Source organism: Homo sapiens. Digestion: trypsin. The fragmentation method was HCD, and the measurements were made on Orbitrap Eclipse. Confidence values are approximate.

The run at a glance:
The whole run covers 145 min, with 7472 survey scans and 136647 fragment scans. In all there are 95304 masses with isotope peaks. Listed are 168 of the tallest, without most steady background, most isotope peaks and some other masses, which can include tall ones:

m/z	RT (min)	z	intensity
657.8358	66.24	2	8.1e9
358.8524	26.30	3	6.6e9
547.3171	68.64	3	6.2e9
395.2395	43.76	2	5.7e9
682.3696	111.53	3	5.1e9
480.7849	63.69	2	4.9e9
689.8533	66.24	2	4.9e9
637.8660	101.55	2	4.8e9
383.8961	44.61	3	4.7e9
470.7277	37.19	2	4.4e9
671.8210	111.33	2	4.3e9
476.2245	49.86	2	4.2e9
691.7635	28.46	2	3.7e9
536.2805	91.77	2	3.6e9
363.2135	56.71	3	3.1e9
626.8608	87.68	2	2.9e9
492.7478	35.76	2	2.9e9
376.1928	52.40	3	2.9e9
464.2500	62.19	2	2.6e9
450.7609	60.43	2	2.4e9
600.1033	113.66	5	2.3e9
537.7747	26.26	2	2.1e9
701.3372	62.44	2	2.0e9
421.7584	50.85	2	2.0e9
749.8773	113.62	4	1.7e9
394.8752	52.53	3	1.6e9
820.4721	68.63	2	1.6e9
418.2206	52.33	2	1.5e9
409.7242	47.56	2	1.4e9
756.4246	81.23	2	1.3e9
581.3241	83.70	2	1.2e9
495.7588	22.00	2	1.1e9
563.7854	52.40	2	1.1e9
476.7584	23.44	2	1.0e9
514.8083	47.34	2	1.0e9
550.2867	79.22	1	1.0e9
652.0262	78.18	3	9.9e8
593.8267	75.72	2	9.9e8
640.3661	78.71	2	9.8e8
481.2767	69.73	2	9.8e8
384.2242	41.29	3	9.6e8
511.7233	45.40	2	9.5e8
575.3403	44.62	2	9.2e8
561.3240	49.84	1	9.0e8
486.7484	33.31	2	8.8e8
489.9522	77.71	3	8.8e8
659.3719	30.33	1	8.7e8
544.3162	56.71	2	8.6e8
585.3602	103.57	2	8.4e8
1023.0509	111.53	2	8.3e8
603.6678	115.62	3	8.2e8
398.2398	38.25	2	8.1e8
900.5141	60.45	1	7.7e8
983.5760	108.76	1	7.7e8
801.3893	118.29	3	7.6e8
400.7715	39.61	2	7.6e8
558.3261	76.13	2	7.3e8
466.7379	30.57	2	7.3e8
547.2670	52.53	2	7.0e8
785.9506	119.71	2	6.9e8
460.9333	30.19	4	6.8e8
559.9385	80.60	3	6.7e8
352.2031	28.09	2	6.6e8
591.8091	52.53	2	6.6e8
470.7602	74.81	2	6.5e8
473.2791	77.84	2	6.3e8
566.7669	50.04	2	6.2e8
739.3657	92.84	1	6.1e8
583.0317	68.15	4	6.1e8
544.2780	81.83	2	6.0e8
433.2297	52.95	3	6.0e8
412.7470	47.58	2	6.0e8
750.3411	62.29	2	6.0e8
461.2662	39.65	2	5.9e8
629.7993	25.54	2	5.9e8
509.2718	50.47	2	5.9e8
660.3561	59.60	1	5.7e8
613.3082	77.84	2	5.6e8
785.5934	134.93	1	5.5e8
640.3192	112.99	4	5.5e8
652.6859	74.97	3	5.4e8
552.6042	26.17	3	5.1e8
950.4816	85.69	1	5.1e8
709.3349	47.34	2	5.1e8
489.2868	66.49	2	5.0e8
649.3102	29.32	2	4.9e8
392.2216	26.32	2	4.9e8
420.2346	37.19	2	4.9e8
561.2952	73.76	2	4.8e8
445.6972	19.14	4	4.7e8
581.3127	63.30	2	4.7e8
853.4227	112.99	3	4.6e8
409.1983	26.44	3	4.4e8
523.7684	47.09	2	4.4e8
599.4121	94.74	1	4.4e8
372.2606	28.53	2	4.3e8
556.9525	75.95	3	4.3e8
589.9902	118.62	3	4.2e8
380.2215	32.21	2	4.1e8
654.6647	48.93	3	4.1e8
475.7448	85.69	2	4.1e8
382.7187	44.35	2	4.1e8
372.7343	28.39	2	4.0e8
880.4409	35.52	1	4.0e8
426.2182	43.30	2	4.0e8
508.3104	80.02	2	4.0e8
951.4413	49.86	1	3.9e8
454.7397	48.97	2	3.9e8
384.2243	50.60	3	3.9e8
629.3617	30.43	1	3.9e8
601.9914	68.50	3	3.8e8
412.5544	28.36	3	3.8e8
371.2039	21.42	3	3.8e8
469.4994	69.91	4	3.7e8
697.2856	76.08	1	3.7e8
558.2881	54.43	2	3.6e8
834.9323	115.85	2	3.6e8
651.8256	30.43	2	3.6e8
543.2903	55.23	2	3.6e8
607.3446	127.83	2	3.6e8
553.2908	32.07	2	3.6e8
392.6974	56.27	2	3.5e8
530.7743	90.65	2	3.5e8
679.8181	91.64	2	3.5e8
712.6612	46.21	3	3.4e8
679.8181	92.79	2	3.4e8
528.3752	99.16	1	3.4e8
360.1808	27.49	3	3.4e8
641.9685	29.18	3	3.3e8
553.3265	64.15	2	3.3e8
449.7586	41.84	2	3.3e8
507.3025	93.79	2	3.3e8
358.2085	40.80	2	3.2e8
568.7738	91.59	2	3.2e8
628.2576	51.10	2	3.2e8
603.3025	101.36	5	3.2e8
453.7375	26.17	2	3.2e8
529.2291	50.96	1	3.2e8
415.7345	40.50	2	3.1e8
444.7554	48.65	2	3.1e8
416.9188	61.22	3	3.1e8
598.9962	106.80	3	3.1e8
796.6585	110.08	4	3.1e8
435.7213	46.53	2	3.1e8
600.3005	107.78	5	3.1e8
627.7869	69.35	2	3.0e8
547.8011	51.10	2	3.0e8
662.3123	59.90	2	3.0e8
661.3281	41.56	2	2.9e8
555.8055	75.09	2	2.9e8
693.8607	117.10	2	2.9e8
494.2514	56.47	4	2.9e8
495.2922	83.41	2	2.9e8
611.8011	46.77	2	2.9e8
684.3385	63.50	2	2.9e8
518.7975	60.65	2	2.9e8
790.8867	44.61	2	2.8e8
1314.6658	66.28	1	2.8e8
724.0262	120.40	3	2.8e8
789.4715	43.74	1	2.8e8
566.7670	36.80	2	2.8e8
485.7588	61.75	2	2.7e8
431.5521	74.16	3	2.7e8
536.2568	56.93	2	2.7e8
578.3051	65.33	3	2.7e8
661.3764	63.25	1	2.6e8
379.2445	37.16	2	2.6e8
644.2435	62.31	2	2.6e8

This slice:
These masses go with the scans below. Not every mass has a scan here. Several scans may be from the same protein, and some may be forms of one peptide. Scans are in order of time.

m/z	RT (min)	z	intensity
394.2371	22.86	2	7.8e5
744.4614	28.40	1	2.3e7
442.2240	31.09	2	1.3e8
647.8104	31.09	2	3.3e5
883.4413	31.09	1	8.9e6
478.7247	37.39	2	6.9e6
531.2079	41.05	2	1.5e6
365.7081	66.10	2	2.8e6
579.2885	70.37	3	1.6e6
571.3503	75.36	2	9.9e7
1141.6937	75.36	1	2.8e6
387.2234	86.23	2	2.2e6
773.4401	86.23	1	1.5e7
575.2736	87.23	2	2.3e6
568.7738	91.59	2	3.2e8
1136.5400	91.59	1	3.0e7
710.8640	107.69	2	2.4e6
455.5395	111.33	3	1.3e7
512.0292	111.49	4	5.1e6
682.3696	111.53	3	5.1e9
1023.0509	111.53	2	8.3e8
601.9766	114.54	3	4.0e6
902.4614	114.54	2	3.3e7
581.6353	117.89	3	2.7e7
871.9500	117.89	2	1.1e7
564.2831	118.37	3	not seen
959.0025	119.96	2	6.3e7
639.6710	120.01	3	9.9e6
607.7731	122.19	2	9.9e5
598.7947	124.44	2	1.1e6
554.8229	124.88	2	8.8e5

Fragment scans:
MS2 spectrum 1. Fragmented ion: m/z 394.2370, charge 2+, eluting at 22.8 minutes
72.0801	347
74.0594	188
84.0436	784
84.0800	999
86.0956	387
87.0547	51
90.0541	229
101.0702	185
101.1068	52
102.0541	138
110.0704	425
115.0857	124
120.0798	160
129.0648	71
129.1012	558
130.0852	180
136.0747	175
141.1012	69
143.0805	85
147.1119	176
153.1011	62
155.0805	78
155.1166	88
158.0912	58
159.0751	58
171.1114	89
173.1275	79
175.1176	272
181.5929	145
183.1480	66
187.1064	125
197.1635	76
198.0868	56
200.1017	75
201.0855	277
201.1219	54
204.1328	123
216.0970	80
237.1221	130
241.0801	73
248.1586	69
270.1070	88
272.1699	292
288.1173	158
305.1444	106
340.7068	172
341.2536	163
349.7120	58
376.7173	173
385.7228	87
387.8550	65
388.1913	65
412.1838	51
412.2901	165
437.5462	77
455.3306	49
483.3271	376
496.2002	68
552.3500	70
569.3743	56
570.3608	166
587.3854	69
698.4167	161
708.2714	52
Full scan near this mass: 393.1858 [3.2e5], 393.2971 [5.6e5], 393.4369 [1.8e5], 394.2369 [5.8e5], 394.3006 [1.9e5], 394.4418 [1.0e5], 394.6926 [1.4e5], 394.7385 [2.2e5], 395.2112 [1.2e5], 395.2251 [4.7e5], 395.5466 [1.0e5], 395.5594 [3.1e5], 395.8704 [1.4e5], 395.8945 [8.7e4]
Putative peptide: KLVAASQA
Probability: 0.95
Competing matches: n/a
Source protein: Albumin (ALB, P02768)
Peak identities:
72.0801	immonium V
84.0436	immonium Q-NH3
84.0800	immonium K-NH3
86.0956	immonium L/I
90.0541	y1
101.0702	immonium Q
101.1068	a1
200.1017	y2-H2O
201.0855	y2-NH3
288.1173	y3-NH3
305.1444	y3
340.7068	b7-H2O++
341.2536	b3
349.7120	b7++
385.7228	p-NH3++
412.2901	b4
455.3306	a5
483.3271	b5
552.3500	b6-H2O
570.3608	b6
698.4167	b7

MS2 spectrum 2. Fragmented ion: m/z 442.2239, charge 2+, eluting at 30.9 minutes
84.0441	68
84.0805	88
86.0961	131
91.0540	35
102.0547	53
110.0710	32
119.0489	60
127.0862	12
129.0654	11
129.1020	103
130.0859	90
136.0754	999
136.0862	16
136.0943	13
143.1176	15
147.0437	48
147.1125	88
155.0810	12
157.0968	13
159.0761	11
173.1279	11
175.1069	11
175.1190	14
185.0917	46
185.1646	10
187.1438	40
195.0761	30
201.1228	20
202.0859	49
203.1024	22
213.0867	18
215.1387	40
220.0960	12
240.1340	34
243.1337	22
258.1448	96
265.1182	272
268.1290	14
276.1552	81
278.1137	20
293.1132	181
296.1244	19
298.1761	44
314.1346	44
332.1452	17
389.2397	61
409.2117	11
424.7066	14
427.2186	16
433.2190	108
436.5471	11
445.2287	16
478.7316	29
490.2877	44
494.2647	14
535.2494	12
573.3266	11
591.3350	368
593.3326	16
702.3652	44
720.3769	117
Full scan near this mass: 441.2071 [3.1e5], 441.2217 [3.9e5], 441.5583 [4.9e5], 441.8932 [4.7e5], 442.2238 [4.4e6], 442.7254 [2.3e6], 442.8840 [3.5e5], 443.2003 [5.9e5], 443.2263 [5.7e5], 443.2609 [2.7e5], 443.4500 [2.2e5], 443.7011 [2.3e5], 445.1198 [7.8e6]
Putative peptide: YETTLEK
Probability: 0.99
Competing matches: n/a
Source protein: Albumin (ALB, P02768)
Peak identities:
84.0441	immonium E-H2O
84.0805	immonium K-NH3
86.0961	immonium L/I
102.0547	immonium E
129.1020	y1-H2O
130.0859	y1-NH3
136.0754	immonium Y
147.1125	y1
175.1069	internal TT-CO
185.0917	internal TT-H2O
187.1438	internal TL-CO
203.1024	internal TT
215.1387	internal TL
243.1337	internal LE
258.1448	y2-H2O
265.1182	a2
276.1552	y2
293.1132	b2
314.1346	internal ETT-H2O
332.1452	internal ETT
389.2397	y3
433.2190	p-H2O++
445.2287	internal ETTL
490.2877	y4
573.3266	y5-H2O
591.3350	y5
702.3652	y6-H2O
720.3769	y6

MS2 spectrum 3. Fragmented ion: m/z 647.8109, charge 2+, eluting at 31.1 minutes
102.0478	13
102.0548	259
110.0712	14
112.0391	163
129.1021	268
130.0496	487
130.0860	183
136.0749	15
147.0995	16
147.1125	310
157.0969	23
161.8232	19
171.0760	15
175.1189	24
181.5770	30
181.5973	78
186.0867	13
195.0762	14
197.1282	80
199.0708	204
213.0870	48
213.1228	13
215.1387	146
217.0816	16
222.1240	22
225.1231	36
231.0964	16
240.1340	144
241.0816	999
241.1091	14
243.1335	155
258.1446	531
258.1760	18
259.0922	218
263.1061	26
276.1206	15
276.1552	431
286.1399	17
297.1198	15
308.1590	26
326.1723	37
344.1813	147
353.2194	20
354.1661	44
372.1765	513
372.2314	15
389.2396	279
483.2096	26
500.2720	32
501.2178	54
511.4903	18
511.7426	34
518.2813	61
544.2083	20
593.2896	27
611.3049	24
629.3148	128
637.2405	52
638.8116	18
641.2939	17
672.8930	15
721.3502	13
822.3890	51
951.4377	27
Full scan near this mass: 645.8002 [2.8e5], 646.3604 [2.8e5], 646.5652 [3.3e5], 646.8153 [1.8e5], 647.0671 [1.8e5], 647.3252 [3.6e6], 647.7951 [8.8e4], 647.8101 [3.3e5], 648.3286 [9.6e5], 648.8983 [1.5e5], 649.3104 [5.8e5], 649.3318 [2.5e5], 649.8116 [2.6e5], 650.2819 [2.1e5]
Putative peptide: ETLETQETTSR
Probability: 0.90
Competing matches: n/a
Source protein: Sphingosine 1-phosphate receptor 2 (S1PR2, O95136)
Peak identities:
102.0548	a1
175.1189	y1
213.0870	b2-H2O
231.0964	b2
326.1723	b3-H2O
344.1813	b3
593.2896	y5
638.8116	p-H2O++
721.3502	y6
822.3890	y7
951.4377	y8

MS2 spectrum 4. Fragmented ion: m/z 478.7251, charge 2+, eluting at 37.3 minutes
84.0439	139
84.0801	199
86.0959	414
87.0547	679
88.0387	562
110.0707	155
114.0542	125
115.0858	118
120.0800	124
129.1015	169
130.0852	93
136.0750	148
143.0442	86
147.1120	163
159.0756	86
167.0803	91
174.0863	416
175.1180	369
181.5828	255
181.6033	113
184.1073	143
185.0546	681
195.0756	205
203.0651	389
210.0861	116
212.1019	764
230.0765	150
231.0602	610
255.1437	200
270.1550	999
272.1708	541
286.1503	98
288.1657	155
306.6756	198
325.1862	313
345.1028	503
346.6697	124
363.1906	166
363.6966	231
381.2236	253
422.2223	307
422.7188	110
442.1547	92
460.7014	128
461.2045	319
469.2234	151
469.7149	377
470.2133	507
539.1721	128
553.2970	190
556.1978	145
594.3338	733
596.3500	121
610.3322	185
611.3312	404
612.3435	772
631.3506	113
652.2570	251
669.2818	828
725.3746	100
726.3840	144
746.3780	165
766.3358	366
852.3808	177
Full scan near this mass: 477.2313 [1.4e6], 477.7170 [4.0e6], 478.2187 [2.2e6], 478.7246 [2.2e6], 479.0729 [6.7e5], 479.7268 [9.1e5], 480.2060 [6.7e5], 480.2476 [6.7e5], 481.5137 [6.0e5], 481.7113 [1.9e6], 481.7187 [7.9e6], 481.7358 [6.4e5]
Putative peptide: DDNP(+15.99)NLPR
Probability: 0.45
Competing matches: DDNPNLP(+15.99)R (0.15)
Source protein: Albumin (ALB, P02768), if the peptide is right
Peak identities, taking the likeliest candidate:
86.0959	immonium L/I
87.0547	immonium N
88.0387	a1
175.1180	y1
203.0651	a2
231.0602	b2
255.1437	y2-NH3
272.1708	y2
306.6756	y5++
325.1862	internal NLP
345.1028	b3
363.6966	y6++
469.7149	p-H2O++
470.2133	p-NH3++
612.3435	y5
726.3840	y6

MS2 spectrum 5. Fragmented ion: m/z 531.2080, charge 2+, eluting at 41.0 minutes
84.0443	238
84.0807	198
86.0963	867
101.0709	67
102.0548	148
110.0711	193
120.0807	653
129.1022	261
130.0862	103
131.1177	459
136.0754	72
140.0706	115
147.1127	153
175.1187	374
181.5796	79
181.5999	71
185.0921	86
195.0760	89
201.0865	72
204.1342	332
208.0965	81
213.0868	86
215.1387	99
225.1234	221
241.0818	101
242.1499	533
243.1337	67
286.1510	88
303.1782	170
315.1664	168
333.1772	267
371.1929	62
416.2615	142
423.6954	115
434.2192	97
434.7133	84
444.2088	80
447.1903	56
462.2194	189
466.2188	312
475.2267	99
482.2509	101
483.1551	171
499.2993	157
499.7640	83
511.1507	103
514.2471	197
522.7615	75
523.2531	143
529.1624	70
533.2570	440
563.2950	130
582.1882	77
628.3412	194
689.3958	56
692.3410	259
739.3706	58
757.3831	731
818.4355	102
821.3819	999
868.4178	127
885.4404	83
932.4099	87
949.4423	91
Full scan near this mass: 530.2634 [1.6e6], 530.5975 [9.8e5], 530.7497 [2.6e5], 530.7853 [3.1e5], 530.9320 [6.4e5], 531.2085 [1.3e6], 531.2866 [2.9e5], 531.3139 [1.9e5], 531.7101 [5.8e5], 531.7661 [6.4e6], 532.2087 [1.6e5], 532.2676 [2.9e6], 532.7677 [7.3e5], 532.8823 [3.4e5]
Putative peptide: ETC(+47.98)FAEEGK
Probability: 0.90
Competing matches: n/a
Source protein: Albumin (ALB, P02768)
Peak identities:
84.0443	immonium E-H2O
84.0807	immonium K-NH3
102.0548	a1
120.0807	immonium F
129.1022	y1-H2O
130.0862	y1-NH3
147.1127	y1
204.1342	y2
213.0868	b2-H2O
315.1664	y3-H2O
333.1772	y3
444.2088	y4-H2O
462.2194	y4
511.1507	b4-H2O
529.1624	b4
533.2570	y5
582.1882	b5-H2O

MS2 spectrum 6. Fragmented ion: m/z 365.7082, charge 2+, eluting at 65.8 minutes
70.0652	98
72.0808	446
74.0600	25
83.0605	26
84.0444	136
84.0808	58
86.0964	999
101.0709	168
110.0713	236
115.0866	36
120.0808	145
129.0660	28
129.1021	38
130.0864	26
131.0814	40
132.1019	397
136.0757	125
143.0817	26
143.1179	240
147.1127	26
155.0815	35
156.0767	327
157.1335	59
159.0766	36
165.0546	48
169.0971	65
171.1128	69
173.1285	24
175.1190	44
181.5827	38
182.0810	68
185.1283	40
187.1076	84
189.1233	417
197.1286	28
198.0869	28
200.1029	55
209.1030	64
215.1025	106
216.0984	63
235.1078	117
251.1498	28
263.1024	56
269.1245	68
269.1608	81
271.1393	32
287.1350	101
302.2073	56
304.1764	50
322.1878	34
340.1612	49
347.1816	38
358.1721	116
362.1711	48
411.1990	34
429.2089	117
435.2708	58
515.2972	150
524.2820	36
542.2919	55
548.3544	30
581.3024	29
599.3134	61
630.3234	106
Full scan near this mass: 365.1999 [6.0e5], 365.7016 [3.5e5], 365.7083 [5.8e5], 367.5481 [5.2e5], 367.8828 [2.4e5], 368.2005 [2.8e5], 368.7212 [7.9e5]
Putative peptide: ASQAALGL
Probability: 0.99
Competing matches: n/a
Source protein: Albumin (ALB, P02768)
Peak identities:
84.0444	immonium Q-NH3
86.0964	immonium L/I
101.0709	immonium Q
131.0814	a2
132.1019	y1
159.0766	b2
171.1128	y2-H2O
189.1233	y2
269.1245	b3-H2O
271.1393	internal QAA
287.1350	b3
302.2073	y3
340.1612	b4-H2O
358.1721	b4
411.1990	b5-H2O
429.2089	b5
524.2820	b6-H2O
542.2919	b6
581.3024	b7-H2O
599.3134	b7

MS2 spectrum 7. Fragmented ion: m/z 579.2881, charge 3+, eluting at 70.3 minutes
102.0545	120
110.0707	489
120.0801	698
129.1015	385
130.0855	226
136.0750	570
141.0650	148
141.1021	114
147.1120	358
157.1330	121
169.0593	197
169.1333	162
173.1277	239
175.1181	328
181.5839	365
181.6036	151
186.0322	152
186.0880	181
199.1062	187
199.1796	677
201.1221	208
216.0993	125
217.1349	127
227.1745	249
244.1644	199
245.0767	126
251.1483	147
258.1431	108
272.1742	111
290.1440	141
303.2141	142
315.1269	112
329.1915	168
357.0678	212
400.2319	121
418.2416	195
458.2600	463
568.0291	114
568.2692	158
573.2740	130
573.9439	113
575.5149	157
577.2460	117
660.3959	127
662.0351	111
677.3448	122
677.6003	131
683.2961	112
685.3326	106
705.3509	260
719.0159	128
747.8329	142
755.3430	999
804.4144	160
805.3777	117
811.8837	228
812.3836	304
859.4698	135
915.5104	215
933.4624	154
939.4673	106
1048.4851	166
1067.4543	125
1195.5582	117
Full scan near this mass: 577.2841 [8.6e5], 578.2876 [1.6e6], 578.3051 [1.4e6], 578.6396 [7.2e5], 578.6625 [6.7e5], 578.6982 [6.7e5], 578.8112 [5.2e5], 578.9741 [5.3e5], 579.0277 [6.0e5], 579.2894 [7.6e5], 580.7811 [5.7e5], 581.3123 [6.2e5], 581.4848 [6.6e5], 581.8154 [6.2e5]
Putative peptide: ILGQEFDEVTADDRK
Probability: 0.99
Competing matches: n/a
Source protein: Fatty acid-binding protein, adipocyte (FABP4, P15090)
Peak identities:
102.0545	immonium E
120.0801	immonium F
129.1015	y1-H2O
130.0855	y1-NH3
147.1120	y1
199.1796	a2
227.1745	b2
303.2141	y2
315.1269	internal GQE
400.2319	y3-H2O
418.2416	y3
705.3509	y6
755.3430	y13++
804.4144	y7
811.8837	y14++
812.3836	y14++ 13C
933.4624	y8
1048.4851	y9
1195.5582	y10

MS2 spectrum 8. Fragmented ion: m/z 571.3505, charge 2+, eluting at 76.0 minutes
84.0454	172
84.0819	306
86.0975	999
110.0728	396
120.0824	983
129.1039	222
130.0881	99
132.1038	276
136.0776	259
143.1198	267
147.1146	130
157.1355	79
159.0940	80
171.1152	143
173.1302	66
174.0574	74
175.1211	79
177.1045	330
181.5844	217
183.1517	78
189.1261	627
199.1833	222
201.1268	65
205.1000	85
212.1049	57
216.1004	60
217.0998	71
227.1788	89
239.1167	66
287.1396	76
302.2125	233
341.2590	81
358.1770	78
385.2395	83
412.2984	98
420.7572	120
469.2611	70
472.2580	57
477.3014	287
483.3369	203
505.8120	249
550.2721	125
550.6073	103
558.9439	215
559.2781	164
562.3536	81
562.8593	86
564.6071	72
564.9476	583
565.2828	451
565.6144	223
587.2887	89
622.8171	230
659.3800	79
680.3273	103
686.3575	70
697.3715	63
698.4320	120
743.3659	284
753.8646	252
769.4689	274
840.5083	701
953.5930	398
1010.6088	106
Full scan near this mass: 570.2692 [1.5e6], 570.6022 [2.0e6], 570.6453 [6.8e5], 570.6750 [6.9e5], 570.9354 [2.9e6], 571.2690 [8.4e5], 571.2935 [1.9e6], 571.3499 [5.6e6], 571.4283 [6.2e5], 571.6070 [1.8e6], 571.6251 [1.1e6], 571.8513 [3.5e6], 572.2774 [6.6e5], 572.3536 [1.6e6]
Against scan 1, this peptide measures about 354.23 Da heavier. Recurring here: scan 1's b3, b4, b5 and b7. Shifted by that mass: that scan's y3 to 659.3800 (y7 here).
Putative peptide: KLVAASQAALGL
Probability: 0.99
Competing matches: n/a
Source protein: Albumin (ALB, P02768)
Peak identities:
84.0454	immonium Q-NH3
84.0819	immonium K-NH3
86.0975	immonium L/I
132.1038	y1
171.1152	y2-H2O
189.1261	y2
287.1396	internal ASQ
302.2125	y3
341.2590	b3
358.1770	internal AASQ
385.2395	b8++
412.2984	b4
420.7572	b9++
477.3014	b10++
483.3369	b5
505.8120	b11++
562.3536	p-H2O++
562.8593	p-H2O++ 13C
659.3800	y7
698.4320	b7
769.4689	b8
840.5083	b9
953.5930	b10
1010.6088	b11

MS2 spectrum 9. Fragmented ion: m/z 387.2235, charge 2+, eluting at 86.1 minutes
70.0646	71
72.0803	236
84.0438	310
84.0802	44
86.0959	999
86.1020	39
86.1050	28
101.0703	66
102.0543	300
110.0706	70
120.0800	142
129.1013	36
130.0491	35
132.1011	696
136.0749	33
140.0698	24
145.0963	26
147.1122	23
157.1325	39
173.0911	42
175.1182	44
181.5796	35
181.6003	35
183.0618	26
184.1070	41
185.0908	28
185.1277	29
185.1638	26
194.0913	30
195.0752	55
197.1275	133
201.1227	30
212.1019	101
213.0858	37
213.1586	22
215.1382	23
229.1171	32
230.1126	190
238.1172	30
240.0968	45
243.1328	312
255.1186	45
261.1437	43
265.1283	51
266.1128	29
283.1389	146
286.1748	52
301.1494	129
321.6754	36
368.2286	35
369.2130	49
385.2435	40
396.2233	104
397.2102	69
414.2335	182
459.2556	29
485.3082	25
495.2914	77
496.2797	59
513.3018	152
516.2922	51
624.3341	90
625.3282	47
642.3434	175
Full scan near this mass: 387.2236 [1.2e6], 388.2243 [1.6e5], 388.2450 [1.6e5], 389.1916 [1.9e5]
Putative peptide: QTALVEL
Probability: 0.98
Competing matches: n/a
Source protein: Albumin (ALB, P02768) (or a close relative)
Peak identities:
72.0803	immonium V
84.0438	immonium E-H2O
86.0959	immonium L/I
101.0703	a1
102.0543	immonium E
132.1011	y1
145.0963	internal TA-CO
157.1325	internal AL-CO
173.0911	internal TA
185.1277	internal AL
185.1638	internal LV-CO
201.1227	internal VE-CO
212.1019	b2-H2O
213.0858	b2-NH3
213.1586	internal LV
229.1171	internal VE
230.1126	b2
243.1328	y2-H2O
261.1437	y2
283.1389	b3-H2O
286.1748	internal TAL
301.1494	b3
385.2435	internal TALV
396.2233	b4-H2O
397.2102	b4-NH3
414.2335	b4
485.3082	a5
495.2914	b5-H2O
496.2797	b5-NH3
513.3018	b5
624.3341	b6-H2O
642.3434	b6

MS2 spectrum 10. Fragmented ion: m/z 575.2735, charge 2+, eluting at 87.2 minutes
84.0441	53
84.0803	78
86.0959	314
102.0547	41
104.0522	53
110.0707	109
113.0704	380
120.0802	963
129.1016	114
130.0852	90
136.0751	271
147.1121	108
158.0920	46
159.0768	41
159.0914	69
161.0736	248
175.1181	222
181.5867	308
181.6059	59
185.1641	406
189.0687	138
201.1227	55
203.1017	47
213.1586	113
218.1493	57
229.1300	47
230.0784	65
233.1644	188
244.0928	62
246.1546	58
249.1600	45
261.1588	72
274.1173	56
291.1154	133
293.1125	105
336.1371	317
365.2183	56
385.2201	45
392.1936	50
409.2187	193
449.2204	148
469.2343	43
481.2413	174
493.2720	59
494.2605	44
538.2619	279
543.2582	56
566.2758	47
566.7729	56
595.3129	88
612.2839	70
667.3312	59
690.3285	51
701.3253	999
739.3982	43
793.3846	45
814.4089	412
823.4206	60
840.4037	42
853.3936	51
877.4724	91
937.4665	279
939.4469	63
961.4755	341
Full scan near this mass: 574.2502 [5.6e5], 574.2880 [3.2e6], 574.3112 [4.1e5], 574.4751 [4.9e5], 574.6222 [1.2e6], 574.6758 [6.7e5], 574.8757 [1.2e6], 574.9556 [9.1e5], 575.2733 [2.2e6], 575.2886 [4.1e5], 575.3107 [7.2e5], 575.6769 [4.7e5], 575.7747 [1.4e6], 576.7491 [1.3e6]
Putative peptide: GMFLYEYAR
Probability: 0.99
Competing matches: n/a
Source protein: Albumin (ALB, P02768)
Peak identities:
84.0441	immonium E-H2O
86.0959	immonium L/I
102.0547	immonium E
104.0522	immonium M
120.0802	immonium F
136.0751	immonium Y
158.0920	y1-NH3
161.0736	a2
175.1181	y1
189.0687	b2
229.1300	y2-NH3
233.1644	internal FL-CO
246.1546	y2
261.1588	internal FL
293.1125	internal YE
336.1371	b3
392.1936	y3-NH3
409.2187	y3
449.2204	b4
481.2413	y7++
538.2619	y4
612.2839	b5
701.3253	y5
814.4089	y6
961.4755	y7

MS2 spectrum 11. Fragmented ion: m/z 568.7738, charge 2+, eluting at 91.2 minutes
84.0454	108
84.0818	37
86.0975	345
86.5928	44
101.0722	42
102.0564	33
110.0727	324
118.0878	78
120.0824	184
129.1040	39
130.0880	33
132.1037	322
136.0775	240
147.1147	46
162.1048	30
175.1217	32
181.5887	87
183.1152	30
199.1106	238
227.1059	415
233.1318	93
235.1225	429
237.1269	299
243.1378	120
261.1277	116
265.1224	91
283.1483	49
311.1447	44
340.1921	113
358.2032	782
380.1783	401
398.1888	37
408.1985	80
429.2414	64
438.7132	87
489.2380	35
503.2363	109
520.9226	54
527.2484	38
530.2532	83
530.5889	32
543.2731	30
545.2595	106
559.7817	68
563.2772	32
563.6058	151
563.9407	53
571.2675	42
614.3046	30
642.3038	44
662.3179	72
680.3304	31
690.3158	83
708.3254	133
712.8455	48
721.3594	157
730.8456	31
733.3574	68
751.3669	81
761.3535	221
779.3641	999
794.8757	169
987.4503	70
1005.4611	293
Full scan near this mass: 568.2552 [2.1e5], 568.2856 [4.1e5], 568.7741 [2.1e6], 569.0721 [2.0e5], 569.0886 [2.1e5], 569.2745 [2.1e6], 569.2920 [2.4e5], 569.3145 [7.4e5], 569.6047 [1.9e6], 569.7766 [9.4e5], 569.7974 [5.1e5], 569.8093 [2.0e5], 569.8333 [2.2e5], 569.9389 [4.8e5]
Putative peptide: HPYFYAPEL
Probability: 0.99
Competing matches: n/a
Source protein: Albumin (ALB, P02768)
Peak identities:
84.0454	immonium E-H2O
86.0975	immonium L/I
102.0564	immonium E
110.0727	immonium H
120.0824	immonium F
132.1037	y1
136.0775	immonium Y
199.1106	internal PE-CO
227.1059	internal PE
233.1318	internal PY-CO
235.1225	b2
243.1378	y2-H2O
261.1277	internal PY
283.1483	internal YF-CO
311.1447	internal YF
340.1921	y3-H2O
358.2032	y3
380.1783	b3-H2O
398.1888	b3
408.1985	internal PYF
429.2414	y4
438.7132	b7++
503.2363	b8++
527.2484	b4-H2O
545.2595	b4
559.7817	p-H2O++
571.2675	internal PYFY
642.3038	internal PYFYA
680.3304	a5
690.3158	b5-H2O
708.3254	b5
751.3669	a6
761.3535	b6-H2O
779.3641	b6
987.4503	b8-H2O
1005.4611	b8

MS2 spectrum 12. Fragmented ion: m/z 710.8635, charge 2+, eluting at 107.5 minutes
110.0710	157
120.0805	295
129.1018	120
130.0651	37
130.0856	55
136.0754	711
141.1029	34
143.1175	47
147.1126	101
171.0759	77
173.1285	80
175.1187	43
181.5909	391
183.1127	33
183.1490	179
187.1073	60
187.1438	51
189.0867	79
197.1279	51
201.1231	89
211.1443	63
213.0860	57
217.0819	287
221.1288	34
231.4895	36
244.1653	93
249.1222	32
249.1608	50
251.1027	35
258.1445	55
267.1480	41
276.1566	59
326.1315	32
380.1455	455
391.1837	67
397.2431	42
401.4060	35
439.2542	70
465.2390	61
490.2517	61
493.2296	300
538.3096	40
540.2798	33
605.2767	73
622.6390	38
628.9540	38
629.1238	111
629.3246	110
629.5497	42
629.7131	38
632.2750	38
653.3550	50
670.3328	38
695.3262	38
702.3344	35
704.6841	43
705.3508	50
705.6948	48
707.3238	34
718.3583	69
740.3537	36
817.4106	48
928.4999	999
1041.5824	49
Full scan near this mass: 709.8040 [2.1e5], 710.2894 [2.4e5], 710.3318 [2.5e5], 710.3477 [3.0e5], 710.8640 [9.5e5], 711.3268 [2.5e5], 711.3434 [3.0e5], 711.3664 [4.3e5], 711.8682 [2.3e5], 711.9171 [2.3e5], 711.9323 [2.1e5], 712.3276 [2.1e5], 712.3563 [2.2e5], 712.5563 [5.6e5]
Putative peptide: TDYIPLLDVDEK
Probability: 0.99
Competing matches: n/a
Source protein: Microtubule-associated protein 4 (MAP4, P27816)
Peak identities:
129.1018	y1-H2O
130.0856	y1-NH3
136.0754	immonium Y
147.1126	y1
183.1490	internal IP-CO
189.0867	a2
211.1443	internal IP
217.0819	b2
258.1445	y2-H2O
276.1566	y2
380.1455	b3
391.1837	y3
439.2542	internal PLLD
490.2517	y4
493.2296	b4
605.2767	y5
653.3550	internal PLLDVD
718.3583	y6
928.4999	y8
1041.5824	y9

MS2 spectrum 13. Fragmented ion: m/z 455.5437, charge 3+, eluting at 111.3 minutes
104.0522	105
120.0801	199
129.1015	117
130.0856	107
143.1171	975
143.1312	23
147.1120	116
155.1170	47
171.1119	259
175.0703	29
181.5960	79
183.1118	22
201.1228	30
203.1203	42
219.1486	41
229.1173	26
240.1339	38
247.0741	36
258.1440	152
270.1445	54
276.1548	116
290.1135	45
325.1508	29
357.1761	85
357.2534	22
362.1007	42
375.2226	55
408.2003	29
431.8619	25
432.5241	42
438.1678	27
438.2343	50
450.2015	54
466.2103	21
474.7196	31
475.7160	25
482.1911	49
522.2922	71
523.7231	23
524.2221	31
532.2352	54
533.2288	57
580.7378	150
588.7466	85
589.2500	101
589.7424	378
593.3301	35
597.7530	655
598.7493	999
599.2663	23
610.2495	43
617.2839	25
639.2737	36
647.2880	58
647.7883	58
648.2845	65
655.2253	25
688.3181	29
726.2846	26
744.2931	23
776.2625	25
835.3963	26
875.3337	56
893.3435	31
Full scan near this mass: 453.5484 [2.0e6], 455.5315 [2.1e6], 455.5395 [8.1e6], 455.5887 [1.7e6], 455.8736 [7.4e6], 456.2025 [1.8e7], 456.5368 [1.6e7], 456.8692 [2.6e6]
Putative peptide: AVMDDFAAFVEK plus a sodium ion in place of a proton (+21.982 Da), site not determined
Probability: 0.90
Competing matches: n/a
Source protein: Albumin (ALB, P02768)
Peak identities:
104.0522	immonium M
120.0801	immonium F
129.1015	y1-H2O
130.0856	y1-NH3
143.1171	a2
147.1120	y1
171.1119	b2
201.1228	internal VE-CO
229.1173	internal VE
247.0741	internal MD
258.1440	y2-H2O
276.1548	y2
375.2226	y3
431.8619	y11+++
466.2103	y8-NH3++
474.7196	y8++
522.2922	y4
523.7231	y9-NH3++
532.2352	y9++
588.7466	y10-H2O++
589.2500	y10-NH3++
593.3301	y5
597.7530	y10++
647.2880	y11++
647.7883	y11++ 13C
648.2845	y11++ 13C2

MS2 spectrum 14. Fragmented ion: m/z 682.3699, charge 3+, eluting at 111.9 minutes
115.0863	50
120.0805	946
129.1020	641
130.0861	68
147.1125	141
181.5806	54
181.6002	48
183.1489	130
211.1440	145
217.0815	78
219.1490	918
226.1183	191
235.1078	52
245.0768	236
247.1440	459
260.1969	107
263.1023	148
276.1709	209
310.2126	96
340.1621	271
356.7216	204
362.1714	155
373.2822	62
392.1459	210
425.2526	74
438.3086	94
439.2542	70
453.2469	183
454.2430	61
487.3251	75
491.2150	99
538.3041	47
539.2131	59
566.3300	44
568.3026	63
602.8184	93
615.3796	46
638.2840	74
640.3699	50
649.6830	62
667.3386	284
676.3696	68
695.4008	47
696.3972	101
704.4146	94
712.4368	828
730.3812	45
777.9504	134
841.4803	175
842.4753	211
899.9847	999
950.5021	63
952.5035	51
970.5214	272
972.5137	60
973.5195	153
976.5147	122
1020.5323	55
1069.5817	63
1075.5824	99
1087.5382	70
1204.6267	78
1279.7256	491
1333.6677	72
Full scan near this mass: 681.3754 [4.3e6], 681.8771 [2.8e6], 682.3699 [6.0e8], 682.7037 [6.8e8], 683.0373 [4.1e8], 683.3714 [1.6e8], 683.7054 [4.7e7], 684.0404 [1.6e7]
Putative peptide: VFDEFKPLVEEPQNLIK
Probability: 0.99
Competing matches: n/a
Source protein: Albumin (ALB, P02768)
Peak identities:
120.0805	immonium F
129.1020	y1-H2O
130.0861	y1-NH3
147.1125	y1
183.1489	internal PL-CO
211.1440	internal PL
217.0815	internal DE-CO
219.1490	a2
226.1183	internal PQ
235.1078	internal FD-CO
245.0768	internal DE
247.1440	b2
260.1969	y2
263.1023	internal FD
276.1709	internal FK
310.2126	internal PLV
340.1621	internal PQN
356.7216	y6++
362.1714	b3
373.2822	y3
392.1459	internal FDE
438.3086	internal KPLV
439.2542	internal PLVE
453.2469	internal PQNL
487.3251	y4
491.2150	b4
539.2131	internal FDEF
566.3300	internal PQNLI
568.3026	internal PLVEE
602.8184	b10++
615.3796	y5
638.2840	b5
640.3699	y11++
667.3386	b11++
676.3696	p-H2O+++
704.4146	y12++
712.4368	y6
777.9504	y13++
841.4803	y7
842.4753	y14++
899.9847	y15++
952.5035	y8-H2O
970.5214	y8
973.5195	y16++
976.5147	b8
1069.5817	y9
1075.5824	b9
1204.6267	b10
1279.7256	y11
1333.6677	b11

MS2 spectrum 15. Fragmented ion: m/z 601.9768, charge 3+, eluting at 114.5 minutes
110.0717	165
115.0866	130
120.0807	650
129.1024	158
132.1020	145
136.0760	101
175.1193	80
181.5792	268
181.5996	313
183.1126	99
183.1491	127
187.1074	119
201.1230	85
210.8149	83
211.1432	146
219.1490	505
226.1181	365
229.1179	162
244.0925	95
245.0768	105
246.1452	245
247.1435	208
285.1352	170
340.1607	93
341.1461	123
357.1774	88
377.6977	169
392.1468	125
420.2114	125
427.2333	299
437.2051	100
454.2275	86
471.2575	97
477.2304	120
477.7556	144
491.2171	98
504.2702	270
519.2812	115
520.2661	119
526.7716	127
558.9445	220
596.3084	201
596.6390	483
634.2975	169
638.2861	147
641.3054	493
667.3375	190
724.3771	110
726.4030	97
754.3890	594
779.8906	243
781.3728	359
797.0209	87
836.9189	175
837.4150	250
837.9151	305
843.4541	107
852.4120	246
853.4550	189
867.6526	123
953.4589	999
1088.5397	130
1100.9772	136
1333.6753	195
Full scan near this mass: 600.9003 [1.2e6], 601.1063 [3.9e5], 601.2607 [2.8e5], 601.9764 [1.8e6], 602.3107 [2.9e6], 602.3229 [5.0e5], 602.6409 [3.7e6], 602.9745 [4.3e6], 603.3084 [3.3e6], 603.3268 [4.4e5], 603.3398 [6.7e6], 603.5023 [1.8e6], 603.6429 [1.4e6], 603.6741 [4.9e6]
Relative to scan 14, the neutral mass is about 241.18 Da lighter. Shared peaks include that scan's b2, b4, b5, b11 and b11++. Moved by the same mass: that scan's y3 to 132.1020 (y1 here), y4 to 246.1452 (y2 here), y6 to 471.2575 (y4 here).
Putative peptide: VFDEFKPLVEEPQNL
Probability: 0.90
Competing matches: n/a
Source protein: Albumin (ALB, P02768)
Peak identities:
120.0807	immonium F
132.1020	y1
219.1490	a2
229.1179	y2-NH3
246.1452	y2
247.1435	b2
340.1607	internal PQN
357.1774	y3-NH3
392.1468	internal FDE
454.2275	y4-NH3
471.2575	y4
491.2171	b4
596.3084	p-NH3+++
638.2861	b5
667.3375	b11++
779.8906	b13++
836.9189	b14++
837.4150	b14++ 13C
837.9151	b14++ 13C2
1333.6753	b11

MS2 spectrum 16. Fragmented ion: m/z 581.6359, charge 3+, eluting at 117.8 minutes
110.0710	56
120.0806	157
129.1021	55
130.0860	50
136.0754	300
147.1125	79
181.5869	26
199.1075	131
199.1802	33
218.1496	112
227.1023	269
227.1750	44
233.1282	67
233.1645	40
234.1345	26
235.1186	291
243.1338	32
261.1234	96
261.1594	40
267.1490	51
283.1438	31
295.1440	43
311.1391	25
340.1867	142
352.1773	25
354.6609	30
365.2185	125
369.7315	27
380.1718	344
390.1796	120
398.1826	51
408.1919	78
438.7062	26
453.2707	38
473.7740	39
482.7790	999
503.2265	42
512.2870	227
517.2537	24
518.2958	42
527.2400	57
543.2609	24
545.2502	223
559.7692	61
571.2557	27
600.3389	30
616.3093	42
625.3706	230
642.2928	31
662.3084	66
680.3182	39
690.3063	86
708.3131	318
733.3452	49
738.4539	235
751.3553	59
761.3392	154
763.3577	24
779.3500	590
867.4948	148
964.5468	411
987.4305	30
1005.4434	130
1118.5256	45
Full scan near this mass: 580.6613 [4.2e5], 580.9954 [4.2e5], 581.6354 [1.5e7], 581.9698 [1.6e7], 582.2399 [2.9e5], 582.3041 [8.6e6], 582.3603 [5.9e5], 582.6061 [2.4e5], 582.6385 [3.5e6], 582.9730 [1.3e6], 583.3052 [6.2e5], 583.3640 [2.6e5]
Against scan 11, the neutral mass is about 606.35 Da heavier. Recurring here: scan 11's b2, b3, b4, b5, b6, b7++, b8 and b8++. Shifted by that mass: that scan's y1 to 738.4539 (y6 here), y3 to 964.5468 (y8 here).
Putative peptide: HPYFYAPELLFFAK
Probability: 0.99
Competing matches: n/a
Source protein: Albumin (ALB, P02768)
Peak identities:
110.0710	immonium H
120.0806	immonium F
129.1021	y1-H2O
130.0860	y1-NH3
136.0754	immonium Y
147.1125	y1
199.1075	internal PE-CO
199.1802	internal LL-CO
218.1496	y2
227.1023	internal PE
227.1750	internal LL
233.1282	internal PY-CO
233.1645	internal LF-CO
234.1345	internal PY-CO 13C
235.1186	b2
243.1338	internal EL
261.1234	internal PY
261.1594	internal LF
267.1490	internal FF-CO
283.1438	internal YF-CO
295.1440	internal FF
311.1391	internal YF
340.1867	internal PEL
354.6609	b5++
365.2185	y3
369.7315	y6++
380.1718	b3-H2O
390.1796	b6++
398.1826	b3
408.1919	internal PYF
438.7062	b7++
453.2707	internal PELL
473.7740	y8-H2O++
482.7790	y8++
503.2265	b8++
512.2870	y4
517.2537	a4
518.2958	y9++
527.2400	b4-H2O
545.2502	b4
559.7692	b9++
571.2557	internal PYFY
600.3389	internal PELLF
616.3093	b10++
625.3706	y5
642.2928	internal PYFYA
680.3182	a5
690.3063	b5-H2O
708.3131	b5
738.4539	y6
751.3553	a6
761.3392	b6-H2O
779.3500	b6
867.4948	y7
964.5468	y8
987.4305	b8-H2O
1005.4434	b8
1118.5256	b9

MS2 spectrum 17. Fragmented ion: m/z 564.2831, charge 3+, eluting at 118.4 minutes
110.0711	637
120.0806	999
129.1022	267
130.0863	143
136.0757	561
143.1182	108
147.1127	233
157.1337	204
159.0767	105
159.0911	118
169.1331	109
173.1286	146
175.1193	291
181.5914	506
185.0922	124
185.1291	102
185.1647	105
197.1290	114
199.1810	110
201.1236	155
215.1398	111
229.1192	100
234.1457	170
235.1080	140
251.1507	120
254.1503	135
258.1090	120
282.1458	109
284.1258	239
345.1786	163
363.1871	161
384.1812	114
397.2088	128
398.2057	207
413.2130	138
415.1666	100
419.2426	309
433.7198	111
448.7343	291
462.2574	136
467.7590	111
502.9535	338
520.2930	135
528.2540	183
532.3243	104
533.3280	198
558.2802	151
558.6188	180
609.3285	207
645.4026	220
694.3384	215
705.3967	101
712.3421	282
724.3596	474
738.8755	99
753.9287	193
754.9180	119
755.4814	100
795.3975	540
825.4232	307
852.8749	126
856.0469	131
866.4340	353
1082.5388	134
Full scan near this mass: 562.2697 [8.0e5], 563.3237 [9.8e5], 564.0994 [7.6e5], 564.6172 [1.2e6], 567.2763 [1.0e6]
Putative peptide: MPADLPSLAADFVESK
Probability: 0.99
Competing matches: n/a
Source protein: Albumin (ALB, P02768)
Peak identities:
120.0806	immonium F
129.1022	y1-H2O
130.0863	y1-NH3
147.1127	y1
234.1457	y2
258.1090	internal AAD
284.1258	internal PAD
345.1786	y3-H2O
363.1871	y3
397.2088	internal PADL
398.2057	y7++
415.1666	b4
433.7198	y8++
462.2574	y4
528.2540	b5
558.2802	p-H2O+++
558.6188	p-NH3+++
609.3285	y5
694.3384	b7-H2O
712.3421	b7
724.3596	y6
795.3975	y7
825.4232	b8
866.4340	y8
1082.5388	b11

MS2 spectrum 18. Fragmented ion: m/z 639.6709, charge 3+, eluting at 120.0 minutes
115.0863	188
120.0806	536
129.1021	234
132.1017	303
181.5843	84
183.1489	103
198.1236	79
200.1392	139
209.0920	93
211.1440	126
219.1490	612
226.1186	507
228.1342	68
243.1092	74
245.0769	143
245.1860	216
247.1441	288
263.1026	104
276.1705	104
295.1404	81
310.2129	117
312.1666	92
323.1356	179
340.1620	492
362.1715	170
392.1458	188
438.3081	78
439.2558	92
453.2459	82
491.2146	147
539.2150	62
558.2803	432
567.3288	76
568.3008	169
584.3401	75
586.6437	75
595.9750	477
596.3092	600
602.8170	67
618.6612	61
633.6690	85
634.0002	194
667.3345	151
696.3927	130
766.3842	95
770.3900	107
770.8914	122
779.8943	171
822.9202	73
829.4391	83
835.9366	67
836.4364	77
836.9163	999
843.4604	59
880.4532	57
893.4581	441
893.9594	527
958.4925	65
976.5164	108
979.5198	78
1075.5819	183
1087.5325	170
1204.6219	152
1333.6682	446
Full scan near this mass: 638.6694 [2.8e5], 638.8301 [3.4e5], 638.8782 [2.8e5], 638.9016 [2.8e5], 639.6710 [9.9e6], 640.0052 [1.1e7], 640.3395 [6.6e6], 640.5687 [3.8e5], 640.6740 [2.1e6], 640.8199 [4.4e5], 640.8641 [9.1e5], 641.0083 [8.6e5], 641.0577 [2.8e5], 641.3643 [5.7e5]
Compared with scan 15, the neutral mass is about 113.08 Da heavier. Shared peaks include scan 15's b2, b4, b11, b11++, b13++, b14++ and y1. Shifted by that mass: scan 15's y4 to 584.3401 (y5 here).
Putative peptide: VFDEFKPLVEEPQNLI
Probability: 0.99
Competing matches: n/a
Source protein: Albumin (ALB, P02768)
Peak identities:
120.0806	immonium F
132.1017	y1
183.1489	internal PL-CO
198.1236	internal PQ-CO
200.1392	internal NL-CO
211.1440	internal PL
219.1490	a2
226.1186	internal PQ
228.1342	internal NL
243.1092	internal QN
245.0769	internal DE
245.1860	y2
247.1441	b2
263.1026	internal FD
276.1705	internal FK
310.2129	internal PLV
340.1620	internal PQN
362.1715	b3
392.1458	internal FDE
438.3081	internal KPLV
439.2558	internal PLVE
453.2459	internal PQNL
491.2146	b4
539.2150	internal FDEF
568.3008	internal PLVEE
584.3401	y5
602.8170	b10++
633.6690	p-H2O+++
634.0002	p-NH3+++
667.3345	b11++
766.3842	b6
770.8914	b13-H2O++
779.8943	b13++
835.9366	y14++
836.4364	y14++ 13C
836.9163	b14++
893.4581	b15++
893.9594	b15++ 13C
976.5164	b8
1075.5819	b9
1204.6219	b10
1333.6682	b11

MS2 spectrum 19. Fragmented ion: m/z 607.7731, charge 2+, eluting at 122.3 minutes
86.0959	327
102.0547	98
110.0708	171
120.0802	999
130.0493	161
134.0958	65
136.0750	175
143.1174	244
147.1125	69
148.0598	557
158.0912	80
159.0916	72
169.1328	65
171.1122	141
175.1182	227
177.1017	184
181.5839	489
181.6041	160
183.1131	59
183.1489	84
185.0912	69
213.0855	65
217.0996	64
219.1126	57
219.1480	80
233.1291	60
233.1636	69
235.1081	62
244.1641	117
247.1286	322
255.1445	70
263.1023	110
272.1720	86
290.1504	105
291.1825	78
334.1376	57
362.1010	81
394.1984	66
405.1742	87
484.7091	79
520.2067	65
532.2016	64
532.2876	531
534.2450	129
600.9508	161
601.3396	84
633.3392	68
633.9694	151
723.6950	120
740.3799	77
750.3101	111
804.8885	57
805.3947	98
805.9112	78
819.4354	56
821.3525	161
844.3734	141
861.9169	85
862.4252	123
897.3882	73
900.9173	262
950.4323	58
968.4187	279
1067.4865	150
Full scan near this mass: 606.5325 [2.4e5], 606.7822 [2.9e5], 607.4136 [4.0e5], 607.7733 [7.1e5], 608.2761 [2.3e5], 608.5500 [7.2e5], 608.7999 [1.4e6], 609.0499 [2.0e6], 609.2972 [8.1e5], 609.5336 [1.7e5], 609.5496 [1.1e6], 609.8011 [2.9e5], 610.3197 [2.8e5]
Putative peptide: AVMDDFAAFVE
Probability: 0.99
Competing matches: n/a
Source protein: Albumin (ALB, P02768)
Peak identities:
102.0547	immonium E
120.0802	immonium F
130.0493	y1-H2O
143.1174	a2
148.0598	y1
171.1122	b2
247.1286	y2
290.1504	internal FAA
334.1376	internal DFA
362.1010	internal MDD
394.1984	y3
405.1742	internal DFAA
532.2016	b5
750.3101	b7
821.3525	b8
968.4187	b9
1067.4865	b10

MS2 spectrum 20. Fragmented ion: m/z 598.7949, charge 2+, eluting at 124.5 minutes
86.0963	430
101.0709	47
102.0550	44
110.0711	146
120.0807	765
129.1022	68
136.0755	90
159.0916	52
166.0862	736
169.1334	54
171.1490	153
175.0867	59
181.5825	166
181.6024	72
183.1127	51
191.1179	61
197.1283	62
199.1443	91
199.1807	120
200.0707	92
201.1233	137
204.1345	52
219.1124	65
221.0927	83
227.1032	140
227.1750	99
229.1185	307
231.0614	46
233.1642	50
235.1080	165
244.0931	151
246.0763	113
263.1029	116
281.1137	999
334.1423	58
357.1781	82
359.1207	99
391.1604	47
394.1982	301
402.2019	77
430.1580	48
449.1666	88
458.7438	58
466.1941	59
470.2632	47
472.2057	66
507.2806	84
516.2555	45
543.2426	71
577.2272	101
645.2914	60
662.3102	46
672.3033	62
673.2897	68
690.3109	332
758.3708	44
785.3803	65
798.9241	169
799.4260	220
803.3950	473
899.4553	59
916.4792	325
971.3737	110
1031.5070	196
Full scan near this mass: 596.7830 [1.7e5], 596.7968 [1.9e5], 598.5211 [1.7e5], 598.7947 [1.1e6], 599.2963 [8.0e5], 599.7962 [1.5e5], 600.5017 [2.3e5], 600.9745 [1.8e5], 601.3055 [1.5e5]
Putative peptide: FADDQLIIDF
Probability: 0.99
Competing matches: n/a
Source protein: Calpain-2 catalytic subunit (CAPN2, P17655)
Peak identities:
86.0963	immonium L/I
101.0709	immonium Q
120.0807	immonium F
166.0862	y1
191.1179	a2
199.1807	internal LI-CO
201.1233	internal ID-CO
219.1124	b2
227.1750	internal LI
229.1185	internal ID
231.0614	internal DD
244.0931	internal DQ
263.1029	y2-H2O
281.1137	y2
334.1423	b3
357.1781	internal DQL
359.1207	internal DDQ
394.1982	y3
430.1580	internal ADDQ
449.1666	b4
470.2632	internal DQLI
472.2057	internal DDQL
507.2806	y4
577.2272	b5
672.3033	b6-H2O
673.2897	b6-NH3
690.3109	b6
785.3803	b7-H2O
803.3950	b7
899.4553	b8-NH3
916.4792	b8
1031.5070	b9

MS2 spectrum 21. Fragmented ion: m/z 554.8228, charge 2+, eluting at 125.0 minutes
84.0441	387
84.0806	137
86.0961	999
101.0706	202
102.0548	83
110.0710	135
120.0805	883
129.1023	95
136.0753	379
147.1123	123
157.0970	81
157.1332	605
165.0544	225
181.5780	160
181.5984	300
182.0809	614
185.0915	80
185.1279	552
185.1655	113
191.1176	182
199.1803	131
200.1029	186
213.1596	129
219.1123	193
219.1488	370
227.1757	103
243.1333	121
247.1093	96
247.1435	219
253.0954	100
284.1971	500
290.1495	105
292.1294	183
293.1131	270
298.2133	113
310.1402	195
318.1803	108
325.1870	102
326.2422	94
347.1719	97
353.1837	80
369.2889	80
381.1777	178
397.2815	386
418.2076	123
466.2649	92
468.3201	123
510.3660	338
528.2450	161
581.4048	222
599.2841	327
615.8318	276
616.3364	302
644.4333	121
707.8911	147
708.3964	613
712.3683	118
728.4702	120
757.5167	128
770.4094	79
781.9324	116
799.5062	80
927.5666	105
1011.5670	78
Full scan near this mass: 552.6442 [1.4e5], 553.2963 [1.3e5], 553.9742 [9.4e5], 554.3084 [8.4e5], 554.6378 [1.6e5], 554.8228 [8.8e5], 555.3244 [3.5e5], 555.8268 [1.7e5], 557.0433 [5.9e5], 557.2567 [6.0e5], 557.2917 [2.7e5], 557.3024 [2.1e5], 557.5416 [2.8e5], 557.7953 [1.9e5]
Putative peptide: ALVLIAFAQY
Probability: 0.99
Competing matches: n/a
Source protein: Albumin (ALB, P02768)
Peak identities:
84.0441	immonium Q-NH3
86.0961	immonium L/I
101.0706	immonium Q
120.0805	immonium F
136.0753	immonium Y
157.1332	a2
182.0809	y1
185.1279	b2
185.1655	internal LV-CO
191.1176	internal AF-CO
199.1803	internal LI-CO
200.1029	internal AQ
213.1596	internal LV
219.1123	internal AF
227.1757	internal LI
284.1971	b3
290.1495	internal AFA
292.1294	y2-H2O
293.1131	y2-NH3
298.2133	internal LIA
310.1402	y2
326.2422	internal LVL
347.1719	internal FAQ
369.2889	a4
381.1777	y3
397.2815	b4
418.2076	internal AFAQ
510.3660	b5
528.2450	y4
581.4048	b6
599.2841	y5
712.3683	y6
728.4702	b7
799.5062	b8
927.5666	b9

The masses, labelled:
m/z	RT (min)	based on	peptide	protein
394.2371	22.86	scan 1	KLVAASQA	ALB
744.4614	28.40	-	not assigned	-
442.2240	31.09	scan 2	YETTLEK	ALB
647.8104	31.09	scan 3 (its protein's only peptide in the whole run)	ETLETQETTSR	S1PR2 (rests on one peptide)
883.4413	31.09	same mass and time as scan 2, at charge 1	YETTLEK	ALB
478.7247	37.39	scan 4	DDNP(+15.99)NLPR (only a guess)	ALB, if the peptide is right
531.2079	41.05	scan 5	ETC(+47.98)FAEEGK	ALB
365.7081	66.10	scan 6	ASQAALGL	ALB
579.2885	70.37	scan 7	ILGQEFDEVTADDRK	FABP4
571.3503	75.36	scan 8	KLVAASQAALGL	ALB
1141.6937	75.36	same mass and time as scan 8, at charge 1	KLVAASQAALGL	ALB
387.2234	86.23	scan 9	QTALVEL	ALB (or a close relative)
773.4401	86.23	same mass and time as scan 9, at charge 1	QTALVEL	ALB (or a close relative)
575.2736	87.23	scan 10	GMFLYEYAR	ALB
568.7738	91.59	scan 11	HPYFYAPEL	ALB
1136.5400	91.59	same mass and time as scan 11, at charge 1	HPYFYAPEL	ALB
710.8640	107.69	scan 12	TDYIPLLDVDEK	MAP4
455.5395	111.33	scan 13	AVMDDFAAFVEK, carrying a sodium ion in place of a proton (+21.982 Da) at an undetermined site	ALB
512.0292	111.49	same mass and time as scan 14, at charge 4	VFDEFKPLVEEPQNLIK	ALB
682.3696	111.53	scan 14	VFDEFKPLVEEPQNLIK	ALB
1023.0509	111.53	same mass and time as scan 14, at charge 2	VFDEFKPLVEEPQNLIK	ALB
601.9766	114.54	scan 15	VFDEFKPLVEEPQNL	ALB
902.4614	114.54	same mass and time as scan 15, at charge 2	VFDEFKPLVEEPQNL	ALB
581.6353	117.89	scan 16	HPYFYAPELLFFAK	ALB
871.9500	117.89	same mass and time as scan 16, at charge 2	HPYFYAPELLFFAK	ALB
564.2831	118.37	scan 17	MPADLPSLAADFVESK	ALB
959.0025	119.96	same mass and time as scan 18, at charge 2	VFDEFKPLVEEPQNLI	ALB
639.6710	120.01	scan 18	VFDEFKPLVEEPQNLI	ALB
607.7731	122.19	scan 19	AVMDDFAAFVE	ALB
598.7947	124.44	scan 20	FADDQLIIDF	CAPN2
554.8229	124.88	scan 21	ALVLIAFAQY	ALB

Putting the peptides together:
- Scans 1, 2, 5, 6, 8, 9, 10, 11, 13, 14, 15, 16, 17, 18, 19 and 21: 16 peptides of Albumin (ALB, P02768). These scans cover residues 45-54, 170-183, 322-337, 352-360, 377-383, 397-413, 550-556, 570-581 and 589-609 of its 609 residues. 1 of the peptides could also come from a close relative. Scan 4 may belong here too.